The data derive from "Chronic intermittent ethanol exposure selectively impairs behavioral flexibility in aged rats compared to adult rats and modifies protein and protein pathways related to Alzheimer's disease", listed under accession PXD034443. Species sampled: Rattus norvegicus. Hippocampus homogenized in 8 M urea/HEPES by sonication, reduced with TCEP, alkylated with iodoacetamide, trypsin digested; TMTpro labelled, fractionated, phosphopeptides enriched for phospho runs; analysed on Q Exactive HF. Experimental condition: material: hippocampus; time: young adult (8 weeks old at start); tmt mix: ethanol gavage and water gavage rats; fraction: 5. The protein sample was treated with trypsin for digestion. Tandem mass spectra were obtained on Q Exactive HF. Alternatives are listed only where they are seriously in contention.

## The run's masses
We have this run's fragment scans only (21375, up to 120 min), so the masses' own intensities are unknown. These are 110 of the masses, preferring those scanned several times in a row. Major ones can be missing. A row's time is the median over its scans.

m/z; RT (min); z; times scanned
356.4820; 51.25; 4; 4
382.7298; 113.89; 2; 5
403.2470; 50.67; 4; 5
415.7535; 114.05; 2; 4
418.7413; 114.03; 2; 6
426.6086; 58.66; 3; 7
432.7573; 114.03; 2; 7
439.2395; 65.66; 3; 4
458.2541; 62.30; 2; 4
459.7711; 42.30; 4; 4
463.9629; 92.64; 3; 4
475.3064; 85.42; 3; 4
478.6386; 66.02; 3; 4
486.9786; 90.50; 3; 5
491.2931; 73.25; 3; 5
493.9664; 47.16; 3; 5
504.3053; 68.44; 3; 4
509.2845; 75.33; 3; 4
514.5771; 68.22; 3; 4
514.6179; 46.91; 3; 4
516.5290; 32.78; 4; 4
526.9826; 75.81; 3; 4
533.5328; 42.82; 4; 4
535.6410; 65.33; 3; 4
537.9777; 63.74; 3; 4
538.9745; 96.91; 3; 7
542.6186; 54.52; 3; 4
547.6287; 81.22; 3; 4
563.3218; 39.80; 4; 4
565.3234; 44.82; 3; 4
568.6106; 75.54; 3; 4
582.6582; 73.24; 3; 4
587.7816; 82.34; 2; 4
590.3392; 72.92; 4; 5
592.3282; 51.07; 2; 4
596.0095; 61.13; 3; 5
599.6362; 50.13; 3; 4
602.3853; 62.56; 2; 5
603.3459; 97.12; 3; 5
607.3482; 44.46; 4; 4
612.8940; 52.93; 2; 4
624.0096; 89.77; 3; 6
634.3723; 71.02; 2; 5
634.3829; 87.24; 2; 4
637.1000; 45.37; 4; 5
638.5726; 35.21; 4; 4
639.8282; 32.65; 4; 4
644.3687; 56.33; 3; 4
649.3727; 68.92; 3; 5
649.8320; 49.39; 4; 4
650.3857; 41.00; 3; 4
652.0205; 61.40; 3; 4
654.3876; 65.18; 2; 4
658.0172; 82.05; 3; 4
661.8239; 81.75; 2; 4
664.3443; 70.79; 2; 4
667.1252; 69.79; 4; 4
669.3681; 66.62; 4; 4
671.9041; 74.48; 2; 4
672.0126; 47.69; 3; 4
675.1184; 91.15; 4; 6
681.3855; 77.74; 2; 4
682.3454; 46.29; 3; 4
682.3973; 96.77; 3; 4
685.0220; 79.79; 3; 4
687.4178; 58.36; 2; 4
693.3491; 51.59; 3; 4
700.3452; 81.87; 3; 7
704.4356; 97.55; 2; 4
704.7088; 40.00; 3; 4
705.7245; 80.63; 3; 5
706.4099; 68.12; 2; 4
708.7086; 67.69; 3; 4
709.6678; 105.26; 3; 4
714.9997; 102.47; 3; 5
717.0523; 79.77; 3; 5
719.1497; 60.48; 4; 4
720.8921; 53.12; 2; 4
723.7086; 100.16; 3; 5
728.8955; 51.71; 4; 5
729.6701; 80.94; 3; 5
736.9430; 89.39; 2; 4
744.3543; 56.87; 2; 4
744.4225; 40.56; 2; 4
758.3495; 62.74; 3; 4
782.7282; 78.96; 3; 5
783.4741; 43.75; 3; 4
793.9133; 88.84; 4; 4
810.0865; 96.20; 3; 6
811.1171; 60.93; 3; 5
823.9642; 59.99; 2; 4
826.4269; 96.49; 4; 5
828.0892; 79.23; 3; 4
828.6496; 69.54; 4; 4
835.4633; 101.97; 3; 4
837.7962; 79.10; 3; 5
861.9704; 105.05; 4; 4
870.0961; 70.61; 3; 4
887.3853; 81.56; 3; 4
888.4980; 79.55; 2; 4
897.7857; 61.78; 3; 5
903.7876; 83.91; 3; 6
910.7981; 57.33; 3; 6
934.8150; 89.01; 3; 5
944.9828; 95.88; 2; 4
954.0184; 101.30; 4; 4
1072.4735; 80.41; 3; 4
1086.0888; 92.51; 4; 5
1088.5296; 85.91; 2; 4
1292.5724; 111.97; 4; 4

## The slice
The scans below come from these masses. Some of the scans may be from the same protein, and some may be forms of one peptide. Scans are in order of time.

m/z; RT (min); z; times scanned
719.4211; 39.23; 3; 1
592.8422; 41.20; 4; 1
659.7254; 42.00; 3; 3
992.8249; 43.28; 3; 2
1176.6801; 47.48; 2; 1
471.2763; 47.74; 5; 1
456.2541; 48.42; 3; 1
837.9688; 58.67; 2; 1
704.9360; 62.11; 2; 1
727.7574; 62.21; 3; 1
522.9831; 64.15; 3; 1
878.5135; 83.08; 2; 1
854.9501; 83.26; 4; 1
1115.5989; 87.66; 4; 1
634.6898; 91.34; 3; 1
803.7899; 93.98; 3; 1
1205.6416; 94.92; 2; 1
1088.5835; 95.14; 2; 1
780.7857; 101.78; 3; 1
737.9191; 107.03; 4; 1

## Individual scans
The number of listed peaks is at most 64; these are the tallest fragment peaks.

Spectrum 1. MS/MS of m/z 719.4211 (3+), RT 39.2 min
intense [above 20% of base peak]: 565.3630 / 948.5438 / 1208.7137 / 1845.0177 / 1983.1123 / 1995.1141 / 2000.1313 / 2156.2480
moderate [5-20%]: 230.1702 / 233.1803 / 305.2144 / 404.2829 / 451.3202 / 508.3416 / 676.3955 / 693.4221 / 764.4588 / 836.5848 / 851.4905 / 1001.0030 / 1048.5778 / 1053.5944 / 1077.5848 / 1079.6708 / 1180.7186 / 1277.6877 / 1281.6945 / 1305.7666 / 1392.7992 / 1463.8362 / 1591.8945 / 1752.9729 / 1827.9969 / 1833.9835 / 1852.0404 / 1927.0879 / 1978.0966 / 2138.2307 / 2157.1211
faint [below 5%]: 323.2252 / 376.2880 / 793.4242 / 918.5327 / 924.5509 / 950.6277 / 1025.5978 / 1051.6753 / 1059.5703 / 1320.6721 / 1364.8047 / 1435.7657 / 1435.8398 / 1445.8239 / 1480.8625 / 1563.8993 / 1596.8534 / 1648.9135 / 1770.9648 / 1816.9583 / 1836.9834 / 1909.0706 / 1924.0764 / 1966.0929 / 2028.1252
Matched peaks: 451.3202: y1, 508.3416: y2, 565.3630: y3, 693.4221: y4, 764.4588: y5, 851.4905: y6, 948.5438: y7, 1077.5848: y8, 1320.6721: y10, 1752.9729: y11, 404.2829: b1, 836.5848: b2, 950.6277: b3, 1079.6708: b4, 1208.7137: b5, 1305.7666: b6, 1392.7992: b7, 1463.8362: b8, 1591.8945: b9, 1648.9135: b10, 676.3955: y4-NH3, 1059.5703: y8-H2O, 1445.8239: b8-H2O, 376.2880: a1, 1051.6753: a4, 1180.7186: a5, 1364.8047: a7, 1435.8398: a8, 1563.8993: a9, 2156.2480: parent, 305.2144: tag ion
Candidate peptides: {"(tmtpro)-VK(tmtpro)NEEPSAQGGK(tmtpro)": "very high, 99%"}

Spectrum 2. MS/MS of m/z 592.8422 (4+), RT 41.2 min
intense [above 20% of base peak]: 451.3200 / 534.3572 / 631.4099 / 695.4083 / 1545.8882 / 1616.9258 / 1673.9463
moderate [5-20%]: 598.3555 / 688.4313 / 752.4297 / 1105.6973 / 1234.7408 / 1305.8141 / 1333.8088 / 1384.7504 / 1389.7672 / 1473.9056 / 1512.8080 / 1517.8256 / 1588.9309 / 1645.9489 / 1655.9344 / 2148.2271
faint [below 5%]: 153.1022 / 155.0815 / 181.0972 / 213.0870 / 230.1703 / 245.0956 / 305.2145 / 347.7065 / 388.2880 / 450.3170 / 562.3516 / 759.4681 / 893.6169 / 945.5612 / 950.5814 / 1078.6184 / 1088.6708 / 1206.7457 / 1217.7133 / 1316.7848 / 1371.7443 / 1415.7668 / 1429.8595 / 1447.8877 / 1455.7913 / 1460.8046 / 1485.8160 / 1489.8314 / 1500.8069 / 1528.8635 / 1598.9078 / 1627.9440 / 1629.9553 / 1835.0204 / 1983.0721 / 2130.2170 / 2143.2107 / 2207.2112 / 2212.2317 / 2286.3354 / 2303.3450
Matched peaks: 451.3200: y1, 598.3555: y2, 695.4083: y3, 752.4297: y4, 893.6169: b2, 1105.6973: b4, 1234.7408: b5, 1333.8088: b6, 1545.8882: b8, 1616.9258: b9, 1673.9463: b10, 534.3572: y2-CH4SO, 631.4099: y3-CH4SO, 688.4313: y4-CH4SO, 759.4681: y5-CH4SO, 1088.6708: b4-NH3, 1217.7133: b5-NH3, 1316.7848: b6-NH3, 1528.8635: b8-NH3, 1598.9078: b9-H2O, 1655.9344: b10-H2O, 1206.7457: a5, 1305.8141: a6, 1588.9309: a9, 1645.9489: a10, 155.0815: GP internal, 213.0870: PD internal, 245.0956: PM(ox) internal, 305.2145: tag ion
Candidate peptides: {"(tmtpro)-K(tmtpro)RPDEVPDAGPM(ox)K(tmtpro)": "very high, 99%"}

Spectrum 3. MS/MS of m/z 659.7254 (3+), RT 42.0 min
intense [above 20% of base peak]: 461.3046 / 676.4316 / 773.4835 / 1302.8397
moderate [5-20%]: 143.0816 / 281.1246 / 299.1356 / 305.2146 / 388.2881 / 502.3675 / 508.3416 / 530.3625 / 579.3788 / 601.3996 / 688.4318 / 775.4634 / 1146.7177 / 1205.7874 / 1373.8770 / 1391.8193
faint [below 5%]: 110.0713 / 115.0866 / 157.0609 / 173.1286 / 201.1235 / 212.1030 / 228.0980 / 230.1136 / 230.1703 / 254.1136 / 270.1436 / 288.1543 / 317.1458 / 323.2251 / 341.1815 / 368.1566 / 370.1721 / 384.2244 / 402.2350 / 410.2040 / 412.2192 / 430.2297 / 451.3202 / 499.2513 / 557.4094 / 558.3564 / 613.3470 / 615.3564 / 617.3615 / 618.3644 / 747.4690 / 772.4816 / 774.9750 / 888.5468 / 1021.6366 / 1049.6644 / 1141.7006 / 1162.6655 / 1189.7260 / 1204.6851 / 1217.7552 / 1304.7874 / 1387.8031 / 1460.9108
Matched peaks: 451.3202: y1, 508.3416: y2, 579.3788: y3, 676.4316: y4, 773.4835: y5, 1205.7874: y6, 1302.8397: y7, 1373.8770: y8, 1460.9108: y9, 143.0816: b2, 230.1136: b3, 317.1458: b4, 430.2297: b5, 1204.6851: b10, 212.1030: b3-H2O, 299.1356: b4-H2O, 412.2192: b5-H2O, 499.2513: b6-H2O, 115.0866: a2, 402.2350: a5, 173.1286: SI-CO internal, 201.1235: SI internal, 270.1436: SSI-H2O internal, 288.1543: SSI internal, 502.3675: PK(tmtpro)-CO internal, 530.3625: PK(tmtpro) internal, 601.3996: APK(tmtpro) internal, 688.4318: SAPK(tmtpro) internal, 305.2146: tag ion
Candidate peptides: {"AASSISSAPK(tmtpro)PPAGK(tmtpro)": "very high, 99%"}

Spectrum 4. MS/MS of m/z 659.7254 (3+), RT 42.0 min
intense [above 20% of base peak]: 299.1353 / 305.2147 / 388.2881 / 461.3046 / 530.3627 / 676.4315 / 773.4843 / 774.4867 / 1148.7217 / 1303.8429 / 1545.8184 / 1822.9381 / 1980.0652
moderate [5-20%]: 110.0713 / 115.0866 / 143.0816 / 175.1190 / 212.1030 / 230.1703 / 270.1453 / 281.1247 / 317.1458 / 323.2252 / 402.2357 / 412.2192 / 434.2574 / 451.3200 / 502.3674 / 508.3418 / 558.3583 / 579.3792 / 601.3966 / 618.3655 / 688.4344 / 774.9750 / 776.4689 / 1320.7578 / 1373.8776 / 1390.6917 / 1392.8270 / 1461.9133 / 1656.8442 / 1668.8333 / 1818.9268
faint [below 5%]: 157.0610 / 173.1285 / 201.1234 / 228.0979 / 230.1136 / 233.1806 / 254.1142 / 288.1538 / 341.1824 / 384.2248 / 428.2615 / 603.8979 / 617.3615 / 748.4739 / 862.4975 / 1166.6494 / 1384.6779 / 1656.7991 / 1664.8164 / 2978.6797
The same precursor as scan 3 and at about the same time. The peaks in common include that scan's b3, b4, y1, y2, y3, y4, y5 and y8.
Matched peaks: 451.3200: y1, 508.3418: y2, 579.3792: y3, 676.4315: y4, 773.4843: y5, 1373.8776: y8, 143.0816: b2, 230.1136: b3, 317.1458: b4, 212.1030: b3-H2O, 299.1353: b4-H2O, 412.2192: b5-H2O, 115.0866: a2, 270.1453: SSI-H2O internal, 288.1538: SSI internal, 601.3966: APK(tmtpro) internal, 688.4344: SAPK(tmtpro) internal, 305.2147: tag ion
Candidate peptides: {"AASSISSAPK(tmtpro)PPAGK(tmtpro)": "very high, 99%"}

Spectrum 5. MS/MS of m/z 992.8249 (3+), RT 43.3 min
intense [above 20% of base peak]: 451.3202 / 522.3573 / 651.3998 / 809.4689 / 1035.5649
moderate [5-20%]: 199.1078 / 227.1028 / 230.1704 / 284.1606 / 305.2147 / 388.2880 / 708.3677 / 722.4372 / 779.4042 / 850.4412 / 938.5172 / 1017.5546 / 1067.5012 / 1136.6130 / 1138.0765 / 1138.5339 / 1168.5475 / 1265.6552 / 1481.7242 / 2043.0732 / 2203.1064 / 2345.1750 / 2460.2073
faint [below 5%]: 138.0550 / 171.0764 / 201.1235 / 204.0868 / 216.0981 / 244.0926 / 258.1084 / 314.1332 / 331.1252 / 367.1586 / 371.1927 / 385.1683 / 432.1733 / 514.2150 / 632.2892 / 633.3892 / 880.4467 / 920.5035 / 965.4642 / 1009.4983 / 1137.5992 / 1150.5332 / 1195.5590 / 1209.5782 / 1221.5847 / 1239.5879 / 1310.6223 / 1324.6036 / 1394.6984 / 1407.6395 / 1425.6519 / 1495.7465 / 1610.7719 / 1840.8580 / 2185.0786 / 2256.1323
Matched peaks: 451.3202: y1, 522.3573: y2, 651.3998: y3, 722.4372: y4, 809.4689: y5, 938.5172: y6, 1035.5649: y7, 1136.6130: y8, 1265.6552: y9, 1394.6984: y10, 1495.7465: y11, 1610.7719: y12, 2043.0732: y13, 2203.1064: y14, 2345.1750: y16, 2460.2073: y17, 201.1235: b2, 632.2892: b6, 1481.7242: b11, 1840.8580: b14, 633.3892: y3-H2O, 920.5035: y6-H2O, 1017.5546: y7-H2O, 2185.0786: y14-H2O, 2256.1323: y15-H2O, 284.1606: b3-H2O, 371.1927: b4-H2O, 199.1078: TP internal, 216.0981: SQ internal, 227.1028: PE internal, 244.0926: QD internal, 258.1084: DAA internal, 314.1332: PES internal, 331.1252: SQD internal, 432.1733: TSQD internal, 514.2150: PESAE internal, 708.3677: C(cam)K(tmtpro)D internal, 779.4042: AC(cam)K(tmtpro)D internal, 305.2147: tag ion
Candidate peptides: {"LSTSQDAAC(cam)K(tmtpro)DTEETPESAEAK(tmtpro)": "very high, 99%"}

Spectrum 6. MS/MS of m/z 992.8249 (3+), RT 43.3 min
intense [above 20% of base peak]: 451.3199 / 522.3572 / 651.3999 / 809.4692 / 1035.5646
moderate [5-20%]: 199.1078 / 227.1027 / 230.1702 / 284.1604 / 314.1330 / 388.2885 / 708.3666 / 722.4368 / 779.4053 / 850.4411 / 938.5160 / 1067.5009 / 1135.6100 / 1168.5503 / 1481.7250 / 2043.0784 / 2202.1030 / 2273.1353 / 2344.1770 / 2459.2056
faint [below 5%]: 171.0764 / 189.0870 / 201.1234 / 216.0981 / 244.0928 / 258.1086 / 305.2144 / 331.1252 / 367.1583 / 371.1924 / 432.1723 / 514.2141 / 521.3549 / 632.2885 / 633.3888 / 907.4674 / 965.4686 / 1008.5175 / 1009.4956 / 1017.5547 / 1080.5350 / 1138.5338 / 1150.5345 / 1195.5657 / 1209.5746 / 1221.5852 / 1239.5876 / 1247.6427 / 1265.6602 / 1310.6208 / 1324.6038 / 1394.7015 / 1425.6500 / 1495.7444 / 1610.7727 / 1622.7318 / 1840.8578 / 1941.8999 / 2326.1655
The same precursor as scan 5 and at about the same time. The peaks in common include that scan's y5, y6, y7, y9, y10, y11, y12 and y13.
Matched peaks: 451.3199: y1, 522.3572: y2, 651.3999: y3, 722.4368: y4, 809.4692: y5, 938.5160: y6, 1035.5646: y7, 1265.6602: y9, 1394.7015: y10, 1495.7444: y11, 1610.7727: y12, 2043.0784: y13, 201.1234: b2, 632.2885: b6, 1481.7250: b11, 1840.8578: b14, 1941.8999: b15, 633.3888: y3-H2O, 1017.5547: y7-H2O, 1247.6427: y9-H2O, 284.1604: b3-H2O, 371.1924: b4-H2O, 171.0764: ST-H2O internal, 189.0870: ST internal, 199.1078: TP internal, 216.0981: SQ internal, 227.1027: PE internal, 244.0928: QD internal, 258.1086: DAA internal, 314.1330: PES internal, 331.1252: SQD internal, 432.1723: TSQD internal, 514.2141: PESAE internal, 708.3666: C(cam)K(tmtpro)D internal, 779.4053: AC(cam)K(tmtpro)D internal, 305.2144: tag ion
Candidate peptides: {"LSTSQDAAC(cam)K(tmtpro)DTEETPESAEAK(tmtpro)": "very high, 99%"}

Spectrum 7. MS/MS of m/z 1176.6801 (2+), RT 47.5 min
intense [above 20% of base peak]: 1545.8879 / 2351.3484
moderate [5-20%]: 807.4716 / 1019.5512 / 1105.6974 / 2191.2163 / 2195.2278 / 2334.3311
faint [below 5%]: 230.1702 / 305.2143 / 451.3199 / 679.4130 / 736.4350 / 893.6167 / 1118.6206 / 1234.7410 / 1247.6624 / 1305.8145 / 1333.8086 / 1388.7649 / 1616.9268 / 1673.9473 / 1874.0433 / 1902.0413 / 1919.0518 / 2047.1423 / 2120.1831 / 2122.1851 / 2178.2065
Compared with scan 2, the neutral mass is about 15.99 Da lighter. Shared peaks include scan 2's b2, b4, b5, b6, b8, b9, b10 and y1. Moved by the same mass: scan 2's y3 to 679.4130, y4 to 736.4350.
Matched peaks: 451.3199: y1, 679.4130: y3, 736.4350: y4, 807.4716: y5, 1019.5512: y7, 1118.6206: y8, 1247.6624: y9, 893.6167: b2, 1105.6974: b4, 1234.7410: b5, 1333.8086: b6, 1545.8879: b8, 1616.9268: b9, 1673.9473: b10, 1902.0413: b12, 1305.8145: a6, 1874.0433: a12, 305.2143: tag ion
Candidate peptides: {"(tmtpro)-K(tmtpro)RPDEVPDAGPMK(tmtpro)": "very high, 99%"}

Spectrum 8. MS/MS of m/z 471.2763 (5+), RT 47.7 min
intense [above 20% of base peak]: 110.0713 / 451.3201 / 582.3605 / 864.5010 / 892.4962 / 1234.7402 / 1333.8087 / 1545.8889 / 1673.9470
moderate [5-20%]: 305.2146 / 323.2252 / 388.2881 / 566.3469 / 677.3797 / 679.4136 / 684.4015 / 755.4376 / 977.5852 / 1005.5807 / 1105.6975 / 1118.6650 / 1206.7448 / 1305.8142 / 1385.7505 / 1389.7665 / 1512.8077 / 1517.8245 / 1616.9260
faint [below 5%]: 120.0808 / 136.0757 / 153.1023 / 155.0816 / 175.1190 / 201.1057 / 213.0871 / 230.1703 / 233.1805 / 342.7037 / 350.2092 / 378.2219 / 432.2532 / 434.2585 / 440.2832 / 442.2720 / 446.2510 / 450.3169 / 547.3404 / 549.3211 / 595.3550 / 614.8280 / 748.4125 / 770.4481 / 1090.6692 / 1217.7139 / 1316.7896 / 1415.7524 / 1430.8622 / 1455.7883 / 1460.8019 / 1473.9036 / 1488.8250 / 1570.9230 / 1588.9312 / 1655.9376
The same neutral mass as scan 7, at another charge and at about the same time. Recurring here: that scan's b4, b5, b6, b8, b9, b10, y1 and y3.
Matched peaks: 451.3201: y1, 582.3605: y2, 679.4136: y3, 1105.6975: b4, 1234.7402: b5, 1333.8087: b6, 1430.8622: b7, 1545.8889: b8, 1616.9260: b9, 1673.9470: b10, 1217.7139: b5-NH3, 1316.7896: b6-NH3, 1655.9376: b10-H2O, 1206.7448: a5, 1305.8142: a6, 1588.9312: a9, 155.0816: GP internal, 213.0871: PD internal, 305.2146: tag ion
Candidate peptides: {"(tmtpro)-K(tmtpro)RPDEVPDAGPMK(tmtpro)": "very high, 99%"}

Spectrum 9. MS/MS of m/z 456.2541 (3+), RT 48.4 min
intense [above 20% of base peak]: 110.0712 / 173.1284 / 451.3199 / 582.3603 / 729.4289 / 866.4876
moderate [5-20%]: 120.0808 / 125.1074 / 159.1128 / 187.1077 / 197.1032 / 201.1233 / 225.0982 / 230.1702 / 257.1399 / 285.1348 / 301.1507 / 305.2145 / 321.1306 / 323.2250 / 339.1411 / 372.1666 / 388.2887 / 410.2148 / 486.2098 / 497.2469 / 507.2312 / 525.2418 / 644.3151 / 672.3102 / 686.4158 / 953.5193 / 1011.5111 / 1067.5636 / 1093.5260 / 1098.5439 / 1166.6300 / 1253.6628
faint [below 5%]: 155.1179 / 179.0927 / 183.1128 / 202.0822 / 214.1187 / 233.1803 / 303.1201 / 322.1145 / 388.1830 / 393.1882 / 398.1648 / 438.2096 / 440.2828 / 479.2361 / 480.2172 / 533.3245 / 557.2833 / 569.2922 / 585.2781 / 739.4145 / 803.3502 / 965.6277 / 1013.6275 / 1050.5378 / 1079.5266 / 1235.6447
Matched peaks: no ion series assigned
Candidate peptides: unassigned

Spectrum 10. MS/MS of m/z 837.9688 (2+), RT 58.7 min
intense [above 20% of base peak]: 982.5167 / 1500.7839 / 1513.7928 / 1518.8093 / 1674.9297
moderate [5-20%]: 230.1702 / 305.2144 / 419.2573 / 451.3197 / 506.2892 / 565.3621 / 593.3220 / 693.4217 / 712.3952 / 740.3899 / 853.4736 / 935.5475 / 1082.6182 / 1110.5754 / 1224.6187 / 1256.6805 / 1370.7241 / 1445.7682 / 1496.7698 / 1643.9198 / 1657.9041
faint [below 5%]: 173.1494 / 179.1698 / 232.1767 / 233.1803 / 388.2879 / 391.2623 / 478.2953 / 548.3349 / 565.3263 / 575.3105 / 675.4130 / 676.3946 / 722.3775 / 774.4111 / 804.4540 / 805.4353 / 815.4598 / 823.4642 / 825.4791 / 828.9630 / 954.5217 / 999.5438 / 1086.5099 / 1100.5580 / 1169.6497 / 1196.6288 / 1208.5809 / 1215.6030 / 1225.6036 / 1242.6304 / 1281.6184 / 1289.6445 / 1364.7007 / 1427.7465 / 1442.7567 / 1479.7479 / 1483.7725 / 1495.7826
Matched peaks: 451.3197: y1, 565.3621: y2, 693.4217: y3, 935.5475: y5, 1082.6182: y6, 1169.6497: y7, 1256.6805: y8, 419.2573: b1, 506.2892: b2, 593.3220: b3, 740.3899: b4, 853.4736: b5, 982.5167: b6, 1110.5754: b7, 1224.6187: b8, 548.3349: y2-NH3, 675.4130: y3-H2O, 676.3946: y3-NH3, 804.4540: y4-H2O, 805.4353: y4-NH3, 575.3105: b3-H2O, 722.3775: b4-H2O, 391.2623: a1, 478.2953: a2, 565.3263: a3, 712.3952: a4, 825.4791: a5, 954.5217: a6, 1196.6288: a8, 828.9630: parent-H2O++, 1674.9297: parent, 305.2144: tag ion
Candidate peptides: {"(tmtpro)-NSSFLEQNK(tmtpro)": "very high, 99%"}

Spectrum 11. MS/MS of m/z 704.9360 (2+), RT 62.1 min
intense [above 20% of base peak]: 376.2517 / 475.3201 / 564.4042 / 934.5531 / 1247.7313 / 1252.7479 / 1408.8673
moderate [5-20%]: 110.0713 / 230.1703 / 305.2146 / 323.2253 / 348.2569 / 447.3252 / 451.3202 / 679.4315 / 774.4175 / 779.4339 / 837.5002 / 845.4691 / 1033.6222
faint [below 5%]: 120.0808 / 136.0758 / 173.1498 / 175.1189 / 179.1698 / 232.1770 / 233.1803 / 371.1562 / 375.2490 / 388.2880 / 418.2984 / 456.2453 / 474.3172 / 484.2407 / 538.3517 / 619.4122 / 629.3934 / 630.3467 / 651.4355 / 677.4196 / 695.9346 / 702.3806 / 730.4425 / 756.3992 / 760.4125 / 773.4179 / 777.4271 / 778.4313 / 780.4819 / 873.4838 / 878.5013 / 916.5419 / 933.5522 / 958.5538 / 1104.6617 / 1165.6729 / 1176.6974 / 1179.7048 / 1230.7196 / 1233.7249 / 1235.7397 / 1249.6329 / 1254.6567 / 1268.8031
Matched peaks: 451.3202: y1, 564.4042: y2, 679.4315: y3, 780.4819: y4, 837.5002: y5, 934.5531: y6, 1033.6222: y7, 376.2517: b1, 475.3201: b2, 629.3934: b4, 730.4425: b5, 845.4691: b6, 958.5538: b7, 916.5419: y6-H2O, 348.2569: a1, 447.3252: a2, 695.9346: parent-H2O++, 1408.8673: parent, 371.1562: PGTD internal, 484.2407: PGTDL internal, 305.2146: tag ion
Candidate peptides: {"(tmtpro)-AVPGTDLK(tmtpro)": "very high, 99%"}

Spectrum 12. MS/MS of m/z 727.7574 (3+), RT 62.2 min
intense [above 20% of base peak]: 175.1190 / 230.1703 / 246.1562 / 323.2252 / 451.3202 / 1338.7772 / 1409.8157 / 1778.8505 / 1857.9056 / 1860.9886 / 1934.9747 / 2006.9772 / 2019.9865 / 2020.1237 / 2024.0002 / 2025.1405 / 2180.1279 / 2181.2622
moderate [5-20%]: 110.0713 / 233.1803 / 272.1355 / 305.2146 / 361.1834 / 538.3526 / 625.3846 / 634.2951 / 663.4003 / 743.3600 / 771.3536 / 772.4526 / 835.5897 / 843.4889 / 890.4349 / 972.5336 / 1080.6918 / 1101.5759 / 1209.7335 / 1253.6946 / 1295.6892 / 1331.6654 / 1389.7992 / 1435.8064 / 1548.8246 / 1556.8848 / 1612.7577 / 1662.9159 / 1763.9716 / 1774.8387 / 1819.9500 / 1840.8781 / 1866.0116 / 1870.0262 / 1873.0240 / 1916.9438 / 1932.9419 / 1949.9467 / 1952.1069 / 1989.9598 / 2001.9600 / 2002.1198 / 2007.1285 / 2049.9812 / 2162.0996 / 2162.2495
Matched peaks: 451.3202: y1, 538.3526: y2, 625.3846: y3, 772.4526: y4, 843.4889: y5, 972.5336: y6, 1101.5759: y7, 1331.6654: y9, 1763.9716: y10, 1080.6918: b4, 1209.7335: b5, 1338.7772: b6, 1409.8157: b7, 1556.8848: b8, 2181.2622: parent, 305.2146: tag ion
Candidate peptides: {"(tmtpro)-IK(tmtpro)TEEEAFSSK(tmtpro)": "very high, 99%"}

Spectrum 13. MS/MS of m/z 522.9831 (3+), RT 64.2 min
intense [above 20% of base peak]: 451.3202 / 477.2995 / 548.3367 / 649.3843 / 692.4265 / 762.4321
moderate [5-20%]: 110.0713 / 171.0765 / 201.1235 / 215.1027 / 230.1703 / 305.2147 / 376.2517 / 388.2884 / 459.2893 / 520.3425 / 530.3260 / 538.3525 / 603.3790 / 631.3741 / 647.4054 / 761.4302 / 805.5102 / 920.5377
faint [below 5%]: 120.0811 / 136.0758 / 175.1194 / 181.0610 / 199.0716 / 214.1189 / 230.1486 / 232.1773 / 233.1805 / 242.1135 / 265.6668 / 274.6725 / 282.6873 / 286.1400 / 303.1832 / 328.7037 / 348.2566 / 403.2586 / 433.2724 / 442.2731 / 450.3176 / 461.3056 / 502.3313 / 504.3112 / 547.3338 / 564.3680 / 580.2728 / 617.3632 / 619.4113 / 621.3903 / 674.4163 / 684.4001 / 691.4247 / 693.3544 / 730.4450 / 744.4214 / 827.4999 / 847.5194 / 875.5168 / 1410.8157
Matched peaks: 451.3202: y1, 805.5102: y5, 403.2586: y5++, 376.2517: b1, 477.2995: b2, 762.4321: b5, 459.2893: b2-H2O, 744.4214: b5-H2O, 348.2566: a1, 242.1135: SPG internal, 286.1400: TPS internal, 305.2147: tag ion
Candidate peptides: {"(tmtpro)-ATPSTSPGLK(tmtpro)": "low, 45%"}

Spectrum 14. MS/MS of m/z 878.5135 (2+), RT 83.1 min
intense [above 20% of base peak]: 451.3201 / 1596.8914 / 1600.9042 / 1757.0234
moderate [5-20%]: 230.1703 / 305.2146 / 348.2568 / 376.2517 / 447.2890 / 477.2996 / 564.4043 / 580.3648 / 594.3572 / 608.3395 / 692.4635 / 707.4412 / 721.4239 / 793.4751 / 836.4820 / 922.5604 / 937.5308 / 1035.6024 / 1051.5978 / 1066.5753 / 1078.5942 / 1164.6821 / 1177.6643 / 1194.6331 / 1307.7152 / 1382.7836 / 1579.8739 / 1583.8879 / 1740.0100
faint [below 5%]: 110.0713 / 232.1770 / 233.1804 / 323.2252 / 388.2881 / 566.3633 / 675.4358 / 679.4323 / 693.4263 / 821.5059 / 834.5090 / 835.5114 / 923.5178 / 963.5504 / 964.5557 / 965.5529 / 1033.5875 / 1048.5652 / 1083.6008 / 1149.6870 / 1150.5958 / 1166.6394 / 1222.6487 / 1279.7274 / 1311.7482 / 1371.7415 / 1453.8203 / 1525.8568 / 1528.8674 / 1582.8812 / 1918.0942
Matched peaks: 451.3201: y1, 580.3648: y2, 679.4323: y3, 793.4751: y4, 1035.6024: y6, 1279.7274: y8, 376.2517: b1, 477.2996: b2, 608.3395: b3, 721.4239: b4, 834.5090: b5, 963.5504: b6, 348.2568: a1, 693.4263: a4, 305.2146: tag ion, 964.5557: b6 isotope, 965.5529: b6 2nd isotope
Candidate peptides: {"(tmtpro)-ATMLIENVEK(tmtpro)": "very high, 99%"}

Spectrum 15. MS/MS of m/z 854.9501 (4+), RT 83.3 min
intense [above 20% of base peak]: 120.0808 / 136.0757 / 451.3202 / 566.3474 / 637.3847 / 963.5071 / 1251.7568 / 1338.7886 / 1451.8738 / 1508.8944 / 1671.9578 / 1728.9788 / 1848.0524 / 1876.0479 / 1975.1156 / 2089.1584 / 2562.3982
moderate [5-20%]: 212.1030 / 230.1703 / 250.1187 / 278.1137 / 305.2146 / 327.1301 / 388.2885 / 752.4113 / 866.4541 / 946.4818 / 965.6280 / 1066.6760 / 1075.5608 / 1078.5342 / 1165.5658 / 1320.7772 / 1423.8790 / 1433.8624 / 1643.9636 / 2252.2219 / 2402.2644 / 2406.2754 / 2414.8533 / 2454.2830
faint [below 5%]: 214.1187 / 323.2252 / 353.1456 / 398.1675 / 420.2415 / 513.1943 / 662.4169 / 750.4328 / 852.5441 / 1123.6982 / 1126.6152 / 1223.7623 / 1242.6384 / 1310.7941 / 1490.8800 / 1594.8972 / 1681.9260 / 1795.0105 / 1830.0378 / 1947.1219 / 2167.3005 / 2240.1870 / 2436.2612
Matched peaks: 451.3202: y1, 566.3474: y2, 637.3847: y3, 752.4113: y4, 866.4541: y5, 963.5071: y6, 1078.5342: y7, 1165.5658: y8, 420.2415: b1, 852.5441: b2, 965.6280: b3, 1066.6760: b4, 1123.6982: b5, 1251.7568: b6, 1338.7886: b7, 1451.8738: b8, 1508.8944: b9, 1671.9578: b10, 1728.9788: b11, 1876.0479: b12, 1975.1156: b13, 2089.1584: b14, 2252.2219: b15, 1126.6152: b15++, 2454.2830: b17, 946.4818: y6-NH3, 1320.7772: b7-H2O, 1433.8624: b8-H2O, 1490.8800: b9-H2O, 2436.2612: b17-H2O, 1223.7623: a6, 1310.7941: a7, 1423.8790: a8, 1643.9636: a10, 1848.0524: a12, 1947.1219: a13, 212.1030: PN internal, 214.1187: VN internal, 250.1187: NY-CO internal, 278.1137: NY internal, 327.1301: DPN internal, 398.1675: PNDA internal, 513.1943: PNDAD internal, 120.0808: Imm-F, 136.0757: Imm-Y, 305.2146: tag ion
Candidate peptides: {"(tmtpro)-DK(tmtpro)ITGQSLGYGFVNYSDPNDADK(tmtpro)": "very high, 99%"}

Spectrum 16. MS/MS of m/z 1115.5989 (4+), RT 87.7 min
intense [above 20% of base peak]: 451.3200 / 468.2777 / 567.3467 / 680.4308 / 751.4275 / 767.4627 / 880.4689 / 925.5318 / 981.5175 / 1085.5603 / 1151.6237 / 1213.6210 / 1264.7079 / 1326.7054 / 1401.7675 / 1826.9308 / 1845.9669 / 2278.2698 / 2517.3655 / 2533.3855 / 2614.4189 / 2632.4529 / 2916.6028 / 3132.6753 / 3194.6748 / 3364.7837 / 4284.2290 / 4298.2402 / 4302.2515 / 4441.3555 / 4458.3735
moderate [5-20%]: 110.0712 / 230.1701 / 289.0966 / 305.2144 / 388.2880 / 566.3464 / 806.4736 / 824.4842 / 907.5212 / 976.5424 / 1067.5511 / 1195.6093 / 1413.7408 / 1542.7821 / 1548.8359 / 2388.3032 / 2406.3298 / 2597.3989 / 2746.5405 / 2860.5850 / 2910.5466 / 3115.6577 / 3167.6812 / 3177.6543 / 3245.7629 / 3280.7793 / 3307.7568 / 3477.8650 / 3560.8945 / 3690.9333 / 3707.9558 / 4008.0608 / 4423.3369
Matched peaks: 451.3200: y1, 566.3464: y2, 751.4275: y4, 880.4689: y5, 981.5175: y6, 1151.6237: y8, 1264.7079: y9, 1401.7675: y10, 1548.8359: y11, 1845.9669: y14, 2278.2698: y15, 2406.3298: y16, 2746.5405: y19, 2860.5850: y20, 468.2777: b1, 567.3467: b2, 680.4308: b3, 767.4627: b4, 824.4842: b5, 925.5318: b6, 1085.5603: b7, 1213.6210: b8, 1326.7054: b9, 1413.7408: b10, 1542.7821: b11, 1826.9308: b14, 2614.4189: b18, 2388.3032: y16-H2O, 2517.3655: y17-NH3, 3115.6577: y23-H2O, 806.4736: b5-H2O, 907.5212: b6-H2O, 1067.5511: b7-H2O, 1195.6093: b8-H2O, 2597.3989: b18-NH3, 3177.6543: b23-H2O, 3690.9333: b28-H2O, 289.0966: C(cam)Q internal, 110.0712: Imm-H, 305.2144: tag ion
Candidate peptides: {"(tmtpro)-YVISGTC(cam)QISEGNLVQQK(tmtpro)PAEFHLGLTEGQDK(tmtpro)": "very high, 99%"}

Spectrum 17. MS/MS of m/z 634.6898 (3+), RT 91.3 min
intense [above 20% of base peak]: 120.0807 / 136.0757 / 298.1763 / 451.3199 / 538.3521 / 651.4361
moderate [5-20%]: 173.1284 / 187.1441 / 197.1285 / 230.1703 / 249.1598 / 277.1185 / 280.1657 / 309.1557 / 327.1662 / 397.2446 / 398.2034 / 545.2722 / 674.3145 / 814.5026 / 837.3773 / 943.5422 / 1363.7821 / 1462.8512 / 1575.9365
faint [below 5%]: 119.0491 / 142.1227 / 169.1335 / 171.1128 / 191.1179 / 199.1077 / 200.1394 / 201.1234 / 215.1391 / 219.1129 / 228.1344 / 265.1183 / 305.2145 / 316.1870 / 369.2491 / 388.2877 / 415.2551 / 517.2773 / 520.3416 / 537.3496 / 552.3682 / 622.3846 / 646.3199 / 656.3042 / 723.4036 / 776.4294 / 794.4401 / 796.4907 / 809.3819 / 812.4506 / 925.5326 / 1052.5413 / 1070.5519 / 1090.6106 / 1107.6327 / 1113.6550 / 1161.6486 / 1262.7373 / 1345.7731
Matched peaks: 451.3199: y1, 538.3521: y2, 651.4361: y3, 814.5026: y4, 943.5422: y5, 1090.6106: y6, 1161.6486: y7, 215.1391: b2, 316.1870: b3, 415.2551: b4, 812.4506: b8, 520.3416: y2-H2O, 796.4907: y4-H2O, 925.5326: y5-H2O, 197.1285: b2-H2O, 298.1763: b3-H2O, 397.2446: b4-H2O, 723.4036: b7-H2O, 794.4401: b8-H2O, 1070.5519: b10-H2O, 187.1441: a2, 171.1128: PT-CO internal, 173.1284: TV-CO internal, 191.1179: AF-CO internal, 199.1077: PT internal, 201.1234: TV internal, 219.1129: AF internal, 277.1185: FE internal, 309.1557: PTQ-H2O internal, 327.1662: PTQ internal, 398.2034: PTQA internal, 545.2722: PTQAF internal, 674.3145: PTQAFE internal, 120.0807: Imm-F, 136.0757: Imm-Y, 305.2145: tag ion
Candidate peptides: {"LTTVPTQAFEYLSK(tmtpro)": "very high, 99%"}

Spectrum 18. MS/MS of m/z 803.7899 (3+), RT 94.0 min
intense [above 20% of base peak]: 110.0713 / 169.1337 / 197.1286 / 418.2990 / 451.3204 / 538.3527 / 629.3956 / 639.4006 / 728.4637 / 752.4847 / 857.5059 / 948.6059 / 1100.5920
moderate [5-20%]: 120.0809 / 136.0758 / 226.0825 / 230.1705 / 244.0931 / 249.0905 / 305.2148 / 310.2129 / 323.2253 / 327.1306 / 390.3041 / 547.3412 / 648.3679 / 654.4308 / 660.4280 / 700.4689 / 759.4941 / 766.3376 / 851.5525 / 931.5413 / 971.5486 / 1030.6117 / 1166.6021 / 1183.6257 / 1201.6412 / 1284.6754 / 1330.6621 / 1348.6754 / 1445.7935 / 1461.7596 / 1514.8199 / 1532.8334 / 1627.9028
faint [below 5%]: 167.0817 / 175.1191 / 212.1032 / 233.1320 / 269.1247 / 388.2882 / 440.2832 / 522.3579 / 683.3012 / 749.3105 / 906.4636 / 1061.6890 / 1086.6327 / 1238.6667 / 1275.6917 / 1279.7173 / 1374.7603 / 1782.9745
Matched peaks: 451.3204: y1, 538.3527: y2, 639.4006: y3, 752.4847: y4, 851.5525: y5, 948.6059: y6, 1061.6890: y7, 418.2990: b1, 629.3956: b3, 728.4637: b4, 857.5059: b5, 971.5486: b6, 1100.5920: b7, 1201.6412: b8, 1348.6754: b9, 1461.7596: b10, 1183.6257: b8-H2O, 1284.6754: b9-CH4SO, 1330.6621: b9-H2O, 390.3041: a1, 700.4689: a4, 169.1337: PV-CO internal, 197.1286: PV internal, 212.1032: PN internal, 226.0825: EN-H2O internal, 244.0931: EN internal, 249.0905: TM(ox) internal, 310.2129: IPV internal, 683.3012: PNVENE internal, 305.2148: tag ion
Candidate peptides: {"(tmtpro)-IPNVENETM(ox)IPVLTSK(tmtpro)": "very high, 99%"}

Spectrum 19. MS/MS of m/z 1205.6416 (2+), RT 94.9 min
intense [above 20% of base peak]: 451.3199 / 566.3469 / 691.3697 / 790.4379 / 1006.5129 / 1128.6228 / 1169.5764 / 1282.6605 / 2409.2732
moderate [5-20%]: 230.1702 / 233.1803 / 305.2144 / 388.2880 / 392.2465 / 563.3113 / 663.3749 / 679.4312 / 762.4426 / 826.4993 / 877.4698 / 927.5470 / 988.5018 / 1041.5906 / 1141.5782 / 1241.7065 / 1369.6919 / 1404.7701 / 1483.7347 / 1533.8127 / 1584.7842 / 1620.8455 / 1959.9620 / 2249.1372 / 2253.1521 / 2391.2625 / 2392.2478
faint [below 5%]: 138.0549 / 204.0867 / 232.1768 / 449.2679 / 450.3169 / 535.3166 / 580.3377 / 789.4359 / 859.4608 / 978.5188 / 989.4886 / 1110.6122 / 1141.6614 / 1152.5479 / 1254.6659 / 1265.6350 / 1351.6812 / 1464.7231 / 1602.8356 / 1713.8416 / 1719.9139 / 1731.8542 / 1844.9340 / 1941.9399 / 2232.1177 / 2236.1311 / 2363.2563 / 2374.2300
Matched peaks: 451.3199: y1, 566.3469: y2, 679.4312: y3, 826.4993: y4, 927.5470: y5, 1041.5906: y6, 1128.6228: y7, 1241.7065: y8, 1404.7701: y9, 1533.8127: y10, 1620.8455: y11, 1719.9139: y12, 392.2465: b1, 449.2679: b2, 563.3113: b3, 691.3697: b4, 790.4379: b5, 877.4698: b6, 1006.5129: b7, 1169.5764: b8, 1282.6605: b9, 1369.6919: b10, 1483.7347: b11, 1584.7842: b12, 1731.8542: b13, 1844.9340: b14, 1959.9620: b15, 1110.6122: y7-H2O, 1602.8356: y11-H2O, 859.4608: b6-H2O, 988.5018: b7-H2O, 989.4886: b7-NH3, 1152.5479: b8-NH3, 1265.6350: b9-NH3, 1351.6812: b10-H2O, 1713.8416: b13-H2O, 1941.9399: b15-H2O, 535.3166: a3, 663.3749: a4, 762.4426: a5, 978.5188: a7, 1141.5782: a8, 1254.6659: a9, 305.2144: tag ion
Candidate peptides: {"(tmtpro)-SGNQVSEYISNTFLDK(tmtpro)": "very high, 99%"}

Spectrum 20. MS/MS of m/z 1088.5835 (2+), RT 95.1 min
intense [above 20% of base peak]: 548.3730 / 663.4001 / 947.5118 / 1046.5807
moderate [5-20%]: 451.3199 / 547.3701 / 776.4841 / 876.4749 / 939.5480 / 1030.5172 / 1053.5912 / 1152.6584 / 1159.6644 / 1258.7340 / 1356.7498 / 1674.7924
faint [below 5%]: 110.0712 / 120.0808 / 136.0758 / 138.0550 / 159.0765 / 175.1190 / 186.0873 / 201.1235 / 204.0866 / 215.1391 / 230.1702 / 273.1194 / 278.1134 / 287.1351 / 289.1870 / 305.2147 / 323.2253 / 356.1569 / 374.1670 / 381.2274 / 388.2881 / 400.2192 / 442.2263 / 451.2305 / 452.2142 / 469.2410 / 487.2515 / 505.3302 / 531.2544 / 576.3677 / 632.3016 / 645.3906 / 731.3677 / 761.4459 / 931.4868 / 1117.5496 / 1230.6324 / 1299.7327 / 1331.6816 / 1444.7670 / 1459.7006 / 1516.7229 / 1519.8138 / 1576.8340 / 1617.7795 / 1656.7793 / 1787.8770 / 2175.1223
Matched peaks: 451.3199: y1, 548.3730: y2, 663.4001: y3, 776.4841: y4, 939.5480: y5, 1053.5912: y6, 1152.6584: y7, 1299.7327: y8, 1356.7498: y9, 1519.8138: y10, 1576.8340: y11, 215.1391: b2, 400.2192: b4, 487.2515: b5, 645.3906: y3-H2O, 469.2410: b5-H2O, 159.0765: TG internal, 186.0873: GQ internal, 201.1235: SL internal, 273.1194: GQS internal, 278.1134: NY internal, 287.1351: TGQ internal, 374.1670: TGQS internal, 120.0808: Imm-F, 136.0758: Imm-Y, 305.2147: tag ion
Candidate peptides: {"ITGQSLGYGFVNYIDPK(tmtpro)": "very high, 99%"}

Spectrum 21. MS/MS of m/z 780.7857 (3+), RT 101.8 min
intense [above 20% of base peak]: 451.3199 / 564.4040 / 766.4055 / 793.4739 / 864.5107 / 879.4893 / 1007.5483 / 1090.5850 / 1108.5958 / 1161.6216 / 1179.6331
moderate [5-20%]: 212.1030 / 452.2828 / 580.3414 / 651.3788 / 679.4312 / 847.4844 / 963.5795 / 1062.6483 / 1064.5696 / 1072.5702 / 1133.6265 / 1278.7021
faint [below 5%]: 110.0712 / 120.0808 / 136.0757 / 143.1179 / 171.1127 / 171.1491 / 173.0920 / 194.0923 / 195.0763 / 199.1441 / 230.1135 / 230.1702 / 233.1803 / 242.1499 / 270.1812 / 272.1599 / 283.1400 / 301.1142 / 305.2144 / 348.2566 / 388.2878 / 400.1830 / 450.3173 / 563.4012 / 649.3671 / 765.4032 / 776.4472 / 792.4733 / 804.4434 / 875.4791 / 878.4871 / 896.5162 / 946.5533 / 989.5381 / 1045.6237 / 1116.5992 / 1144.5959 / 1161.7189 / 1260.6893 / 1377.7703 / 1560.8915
Matched peaks: 451.3199: y1, 564.4040: y2, 679.4312: y3, 793.4739: y4, 864.5107: y5, 963.5795: y6, 1062.6483: y7, 1161.7189: y8, 452.2828: b1, 580.3414: b2, 651.3788: b3, 766.4055: b4, 879.4893: b5, 1007.5483: b6, 1108.5958: b7, 1179.6331: b8, 1278.7021: b9, 1377.7703: b10, 776.4472: y4-NH3, 847.4844: y5-NH3, 946.5533: y6-NH3, 1045.6237: y7-NH3, 989.5381: b6-H2O, 1090.5850: b7-H2O, 1161.6216: b8-H2O, 1260.6893: b9-H2O, 143.1179: AV-CO internal, 171.1127: AV internal, 171.1491: VV-CO internal, 173.0920: TA internal, 199.1441: VV internal, 212.1030: QT-H2O internal, 230.1135: QT internal, 242.1499: LQ internal, 270.1812: AVV internal, 272.1599: TAV internal, 301.1142: AND internal, 400.1830: VAND internal, 120.0808: Imm-F, 305.2144: tag ion
Candidate peptides: {"(tmtpro)-FQADLQTAVVVANDIK(tmtpro)": "very high, 99%"}

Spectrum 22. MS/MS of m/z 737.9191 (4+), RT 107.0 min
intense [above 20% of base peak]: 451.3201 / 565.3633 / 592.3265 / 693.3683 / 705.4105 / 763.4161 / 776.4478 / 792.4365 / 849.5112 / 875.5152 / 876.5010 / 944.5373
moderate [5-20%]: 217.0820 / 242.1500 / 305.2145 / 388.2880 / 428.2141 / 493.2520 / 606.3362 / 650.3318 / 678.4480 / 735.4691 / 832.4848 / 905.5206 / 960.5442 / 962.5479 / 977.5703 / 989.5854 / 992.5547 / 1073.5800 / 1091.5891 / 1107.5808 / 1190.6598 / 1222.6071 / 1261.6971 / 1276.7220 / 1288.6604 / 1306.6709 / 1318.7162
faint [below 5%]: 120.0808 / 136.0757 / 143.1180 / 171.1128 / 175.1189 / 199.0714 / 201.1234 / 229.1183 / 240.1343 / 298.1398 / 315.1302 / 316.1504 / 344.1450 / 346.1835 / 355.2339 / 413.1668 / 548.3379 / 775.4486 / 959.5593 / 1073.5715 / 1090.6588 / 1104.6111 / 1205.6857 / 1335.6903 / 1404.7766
Matched peaks: 451.3201: y1, 565.3633: y2, 678.4480: y3, 735.4691: y4, 849.5112: y5, 977.5703: y6, 1090.6588: y7, 1205.6857: y8, 1276.7220: y9, 1404.7766: y10, 592.3265: b3, 705.4105: b4, 776.4478: b5, 875.5152: b6, 962.5479: b7, 1091.5891: b8, 1190.6598: b9, 1261.6971: b10, 1318.7162: b11, 548.3379: y2-NH3, 832.4848: y5-NH3, 960.5442: y6-NH3, 944.5373: b7-H2O, 1073.5800: b8-H2O, 143.1180: AV-CO internal, 171.1128: AV internal, 199.0714: SE-H2O internal, 201.1234: EV-CO internal, 217.0820: SE internal, 229.1183: EV internal, 242.1500: LQ internal, 298.1398: VSE-H2O internal, 315.1302: QAD internal, 316.1504: VSE internal, 355.2339: LLQ internal, 428.2141: LQAD internal, 305.2145: tag ion
Candidate peptides: {"(tmtpro)-ASELAVSEVAGLLQADLQNGLNK(tmtpro)": "very high, 99%"}

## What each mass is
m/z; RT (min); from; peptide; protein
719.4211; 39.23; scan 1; (tmtpro)-VK(tmtpro)NEEPSAQGGK(tmtpro); Specc1
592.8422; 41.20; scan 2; (tmtpro)-K(tmtpro)RPDEVPDAGPM(ox)K(tmtpro); Nptn
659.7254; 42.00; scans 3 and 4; AASSISSAPK(tmtpro)PPAGK(tmtpro); Map4
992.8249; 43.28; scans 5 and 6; LSTSQDAAC(cam)K(tmtpro)DTEETPESAEAK(tmtpro); Ppp6r3
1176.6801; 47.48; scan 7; (tmtpro)-K(tmtpro)RPDEVPDAGPMK(tmtpro); Nptn
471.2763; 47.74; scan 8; (tmtpro)-K(tmtpro)RPDEVPDAGPMK(tmtpro); Nptn
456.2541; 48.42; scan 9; unknown; -
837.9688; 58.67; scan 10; (tmtpro)-NSSFLEQNK(tmtpro); Map4
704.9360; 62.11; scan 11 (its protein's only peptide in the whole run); (tmtpro)-AVPGTDLK(tmtpro); Dmap1 (rests on one peptide)
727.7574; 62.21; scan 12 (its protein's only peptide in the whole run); (tmtpro)-IK(tmtpro)TEEEAFSSK(tmtpro); Dcun1d4 (rests on one peptide)
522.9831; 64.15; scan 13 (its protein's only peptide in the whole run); (tmtpro)-ATPSTSPGLK(tmtpro) (only a guess); Casp8ap2, if the peptide is right (rests on one peptide)
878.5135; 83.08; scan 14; (tmtpro)-ATMLIENVEK(tmtpro); Acsl5
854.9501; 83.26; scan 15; (tmtpro)-DK(tmtpro)ITGQSLGYGFVNYSDPNDADK(tmtpro); a variant or close relative of Elavl4
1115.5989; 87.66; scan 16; (tmtpro)-YVISGTC(cam)QISEGNLVQQK(tmtpro)PAEFHLGLTEGQDK(tmtpro); Map4
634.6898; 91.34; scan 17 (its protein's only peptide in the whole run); LTTVPTQAFEYLSK(tmtpro); Lrrc4b (rests on one peptide)
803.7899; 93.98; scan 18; (tmtpro)-IPNVENETM(ox)IPVLTSK(tmtpro); Atp2c1
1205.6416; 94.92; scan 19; (tmtpro)-SGNQVSEYISNTFLDK(tmtpro); Pde4d (or a close relative)
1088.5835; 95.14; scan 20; ITGQSLGYGFVNYIDPK(tmtpro); Elavl4 (or a close relative)
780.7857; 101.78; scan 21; (tmtpro)-FQADLQTAVVVANDIK(tmtpro); Specc1
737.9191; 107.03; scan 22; (tmtpro)-ASELAVSEVAGLLQADLQNGLNK(tmtpro); Atp2c1

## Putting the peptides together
- Scans 1 and 21: 2 peptides of Sperm antigen with calponin homology and coiled-coil domains 1 (Specc1, A0A0G2K5D7). These scans cover residues 450-461 and 724-739 of its 1058 residues.
- Scans 3, 4, 10 and 16: 3 peptides of Microtubule-associated protein (Map4, A0A8I5ZRQ1). These scans cover residues 72-80, 112-143 and 729-743 of its 904 residues.
- Scans 15 and 20: 2 peptides of ELAV-like protein 4 (Elavl4, O09032) or of its close relatives.
- Scans 18 and 22: 2 peptides of Calcium-transporting ATPase type 2C member 1 (Atp2c1, Q64566). These scans cover residues 9-24 and 26-48 of its 919 residues.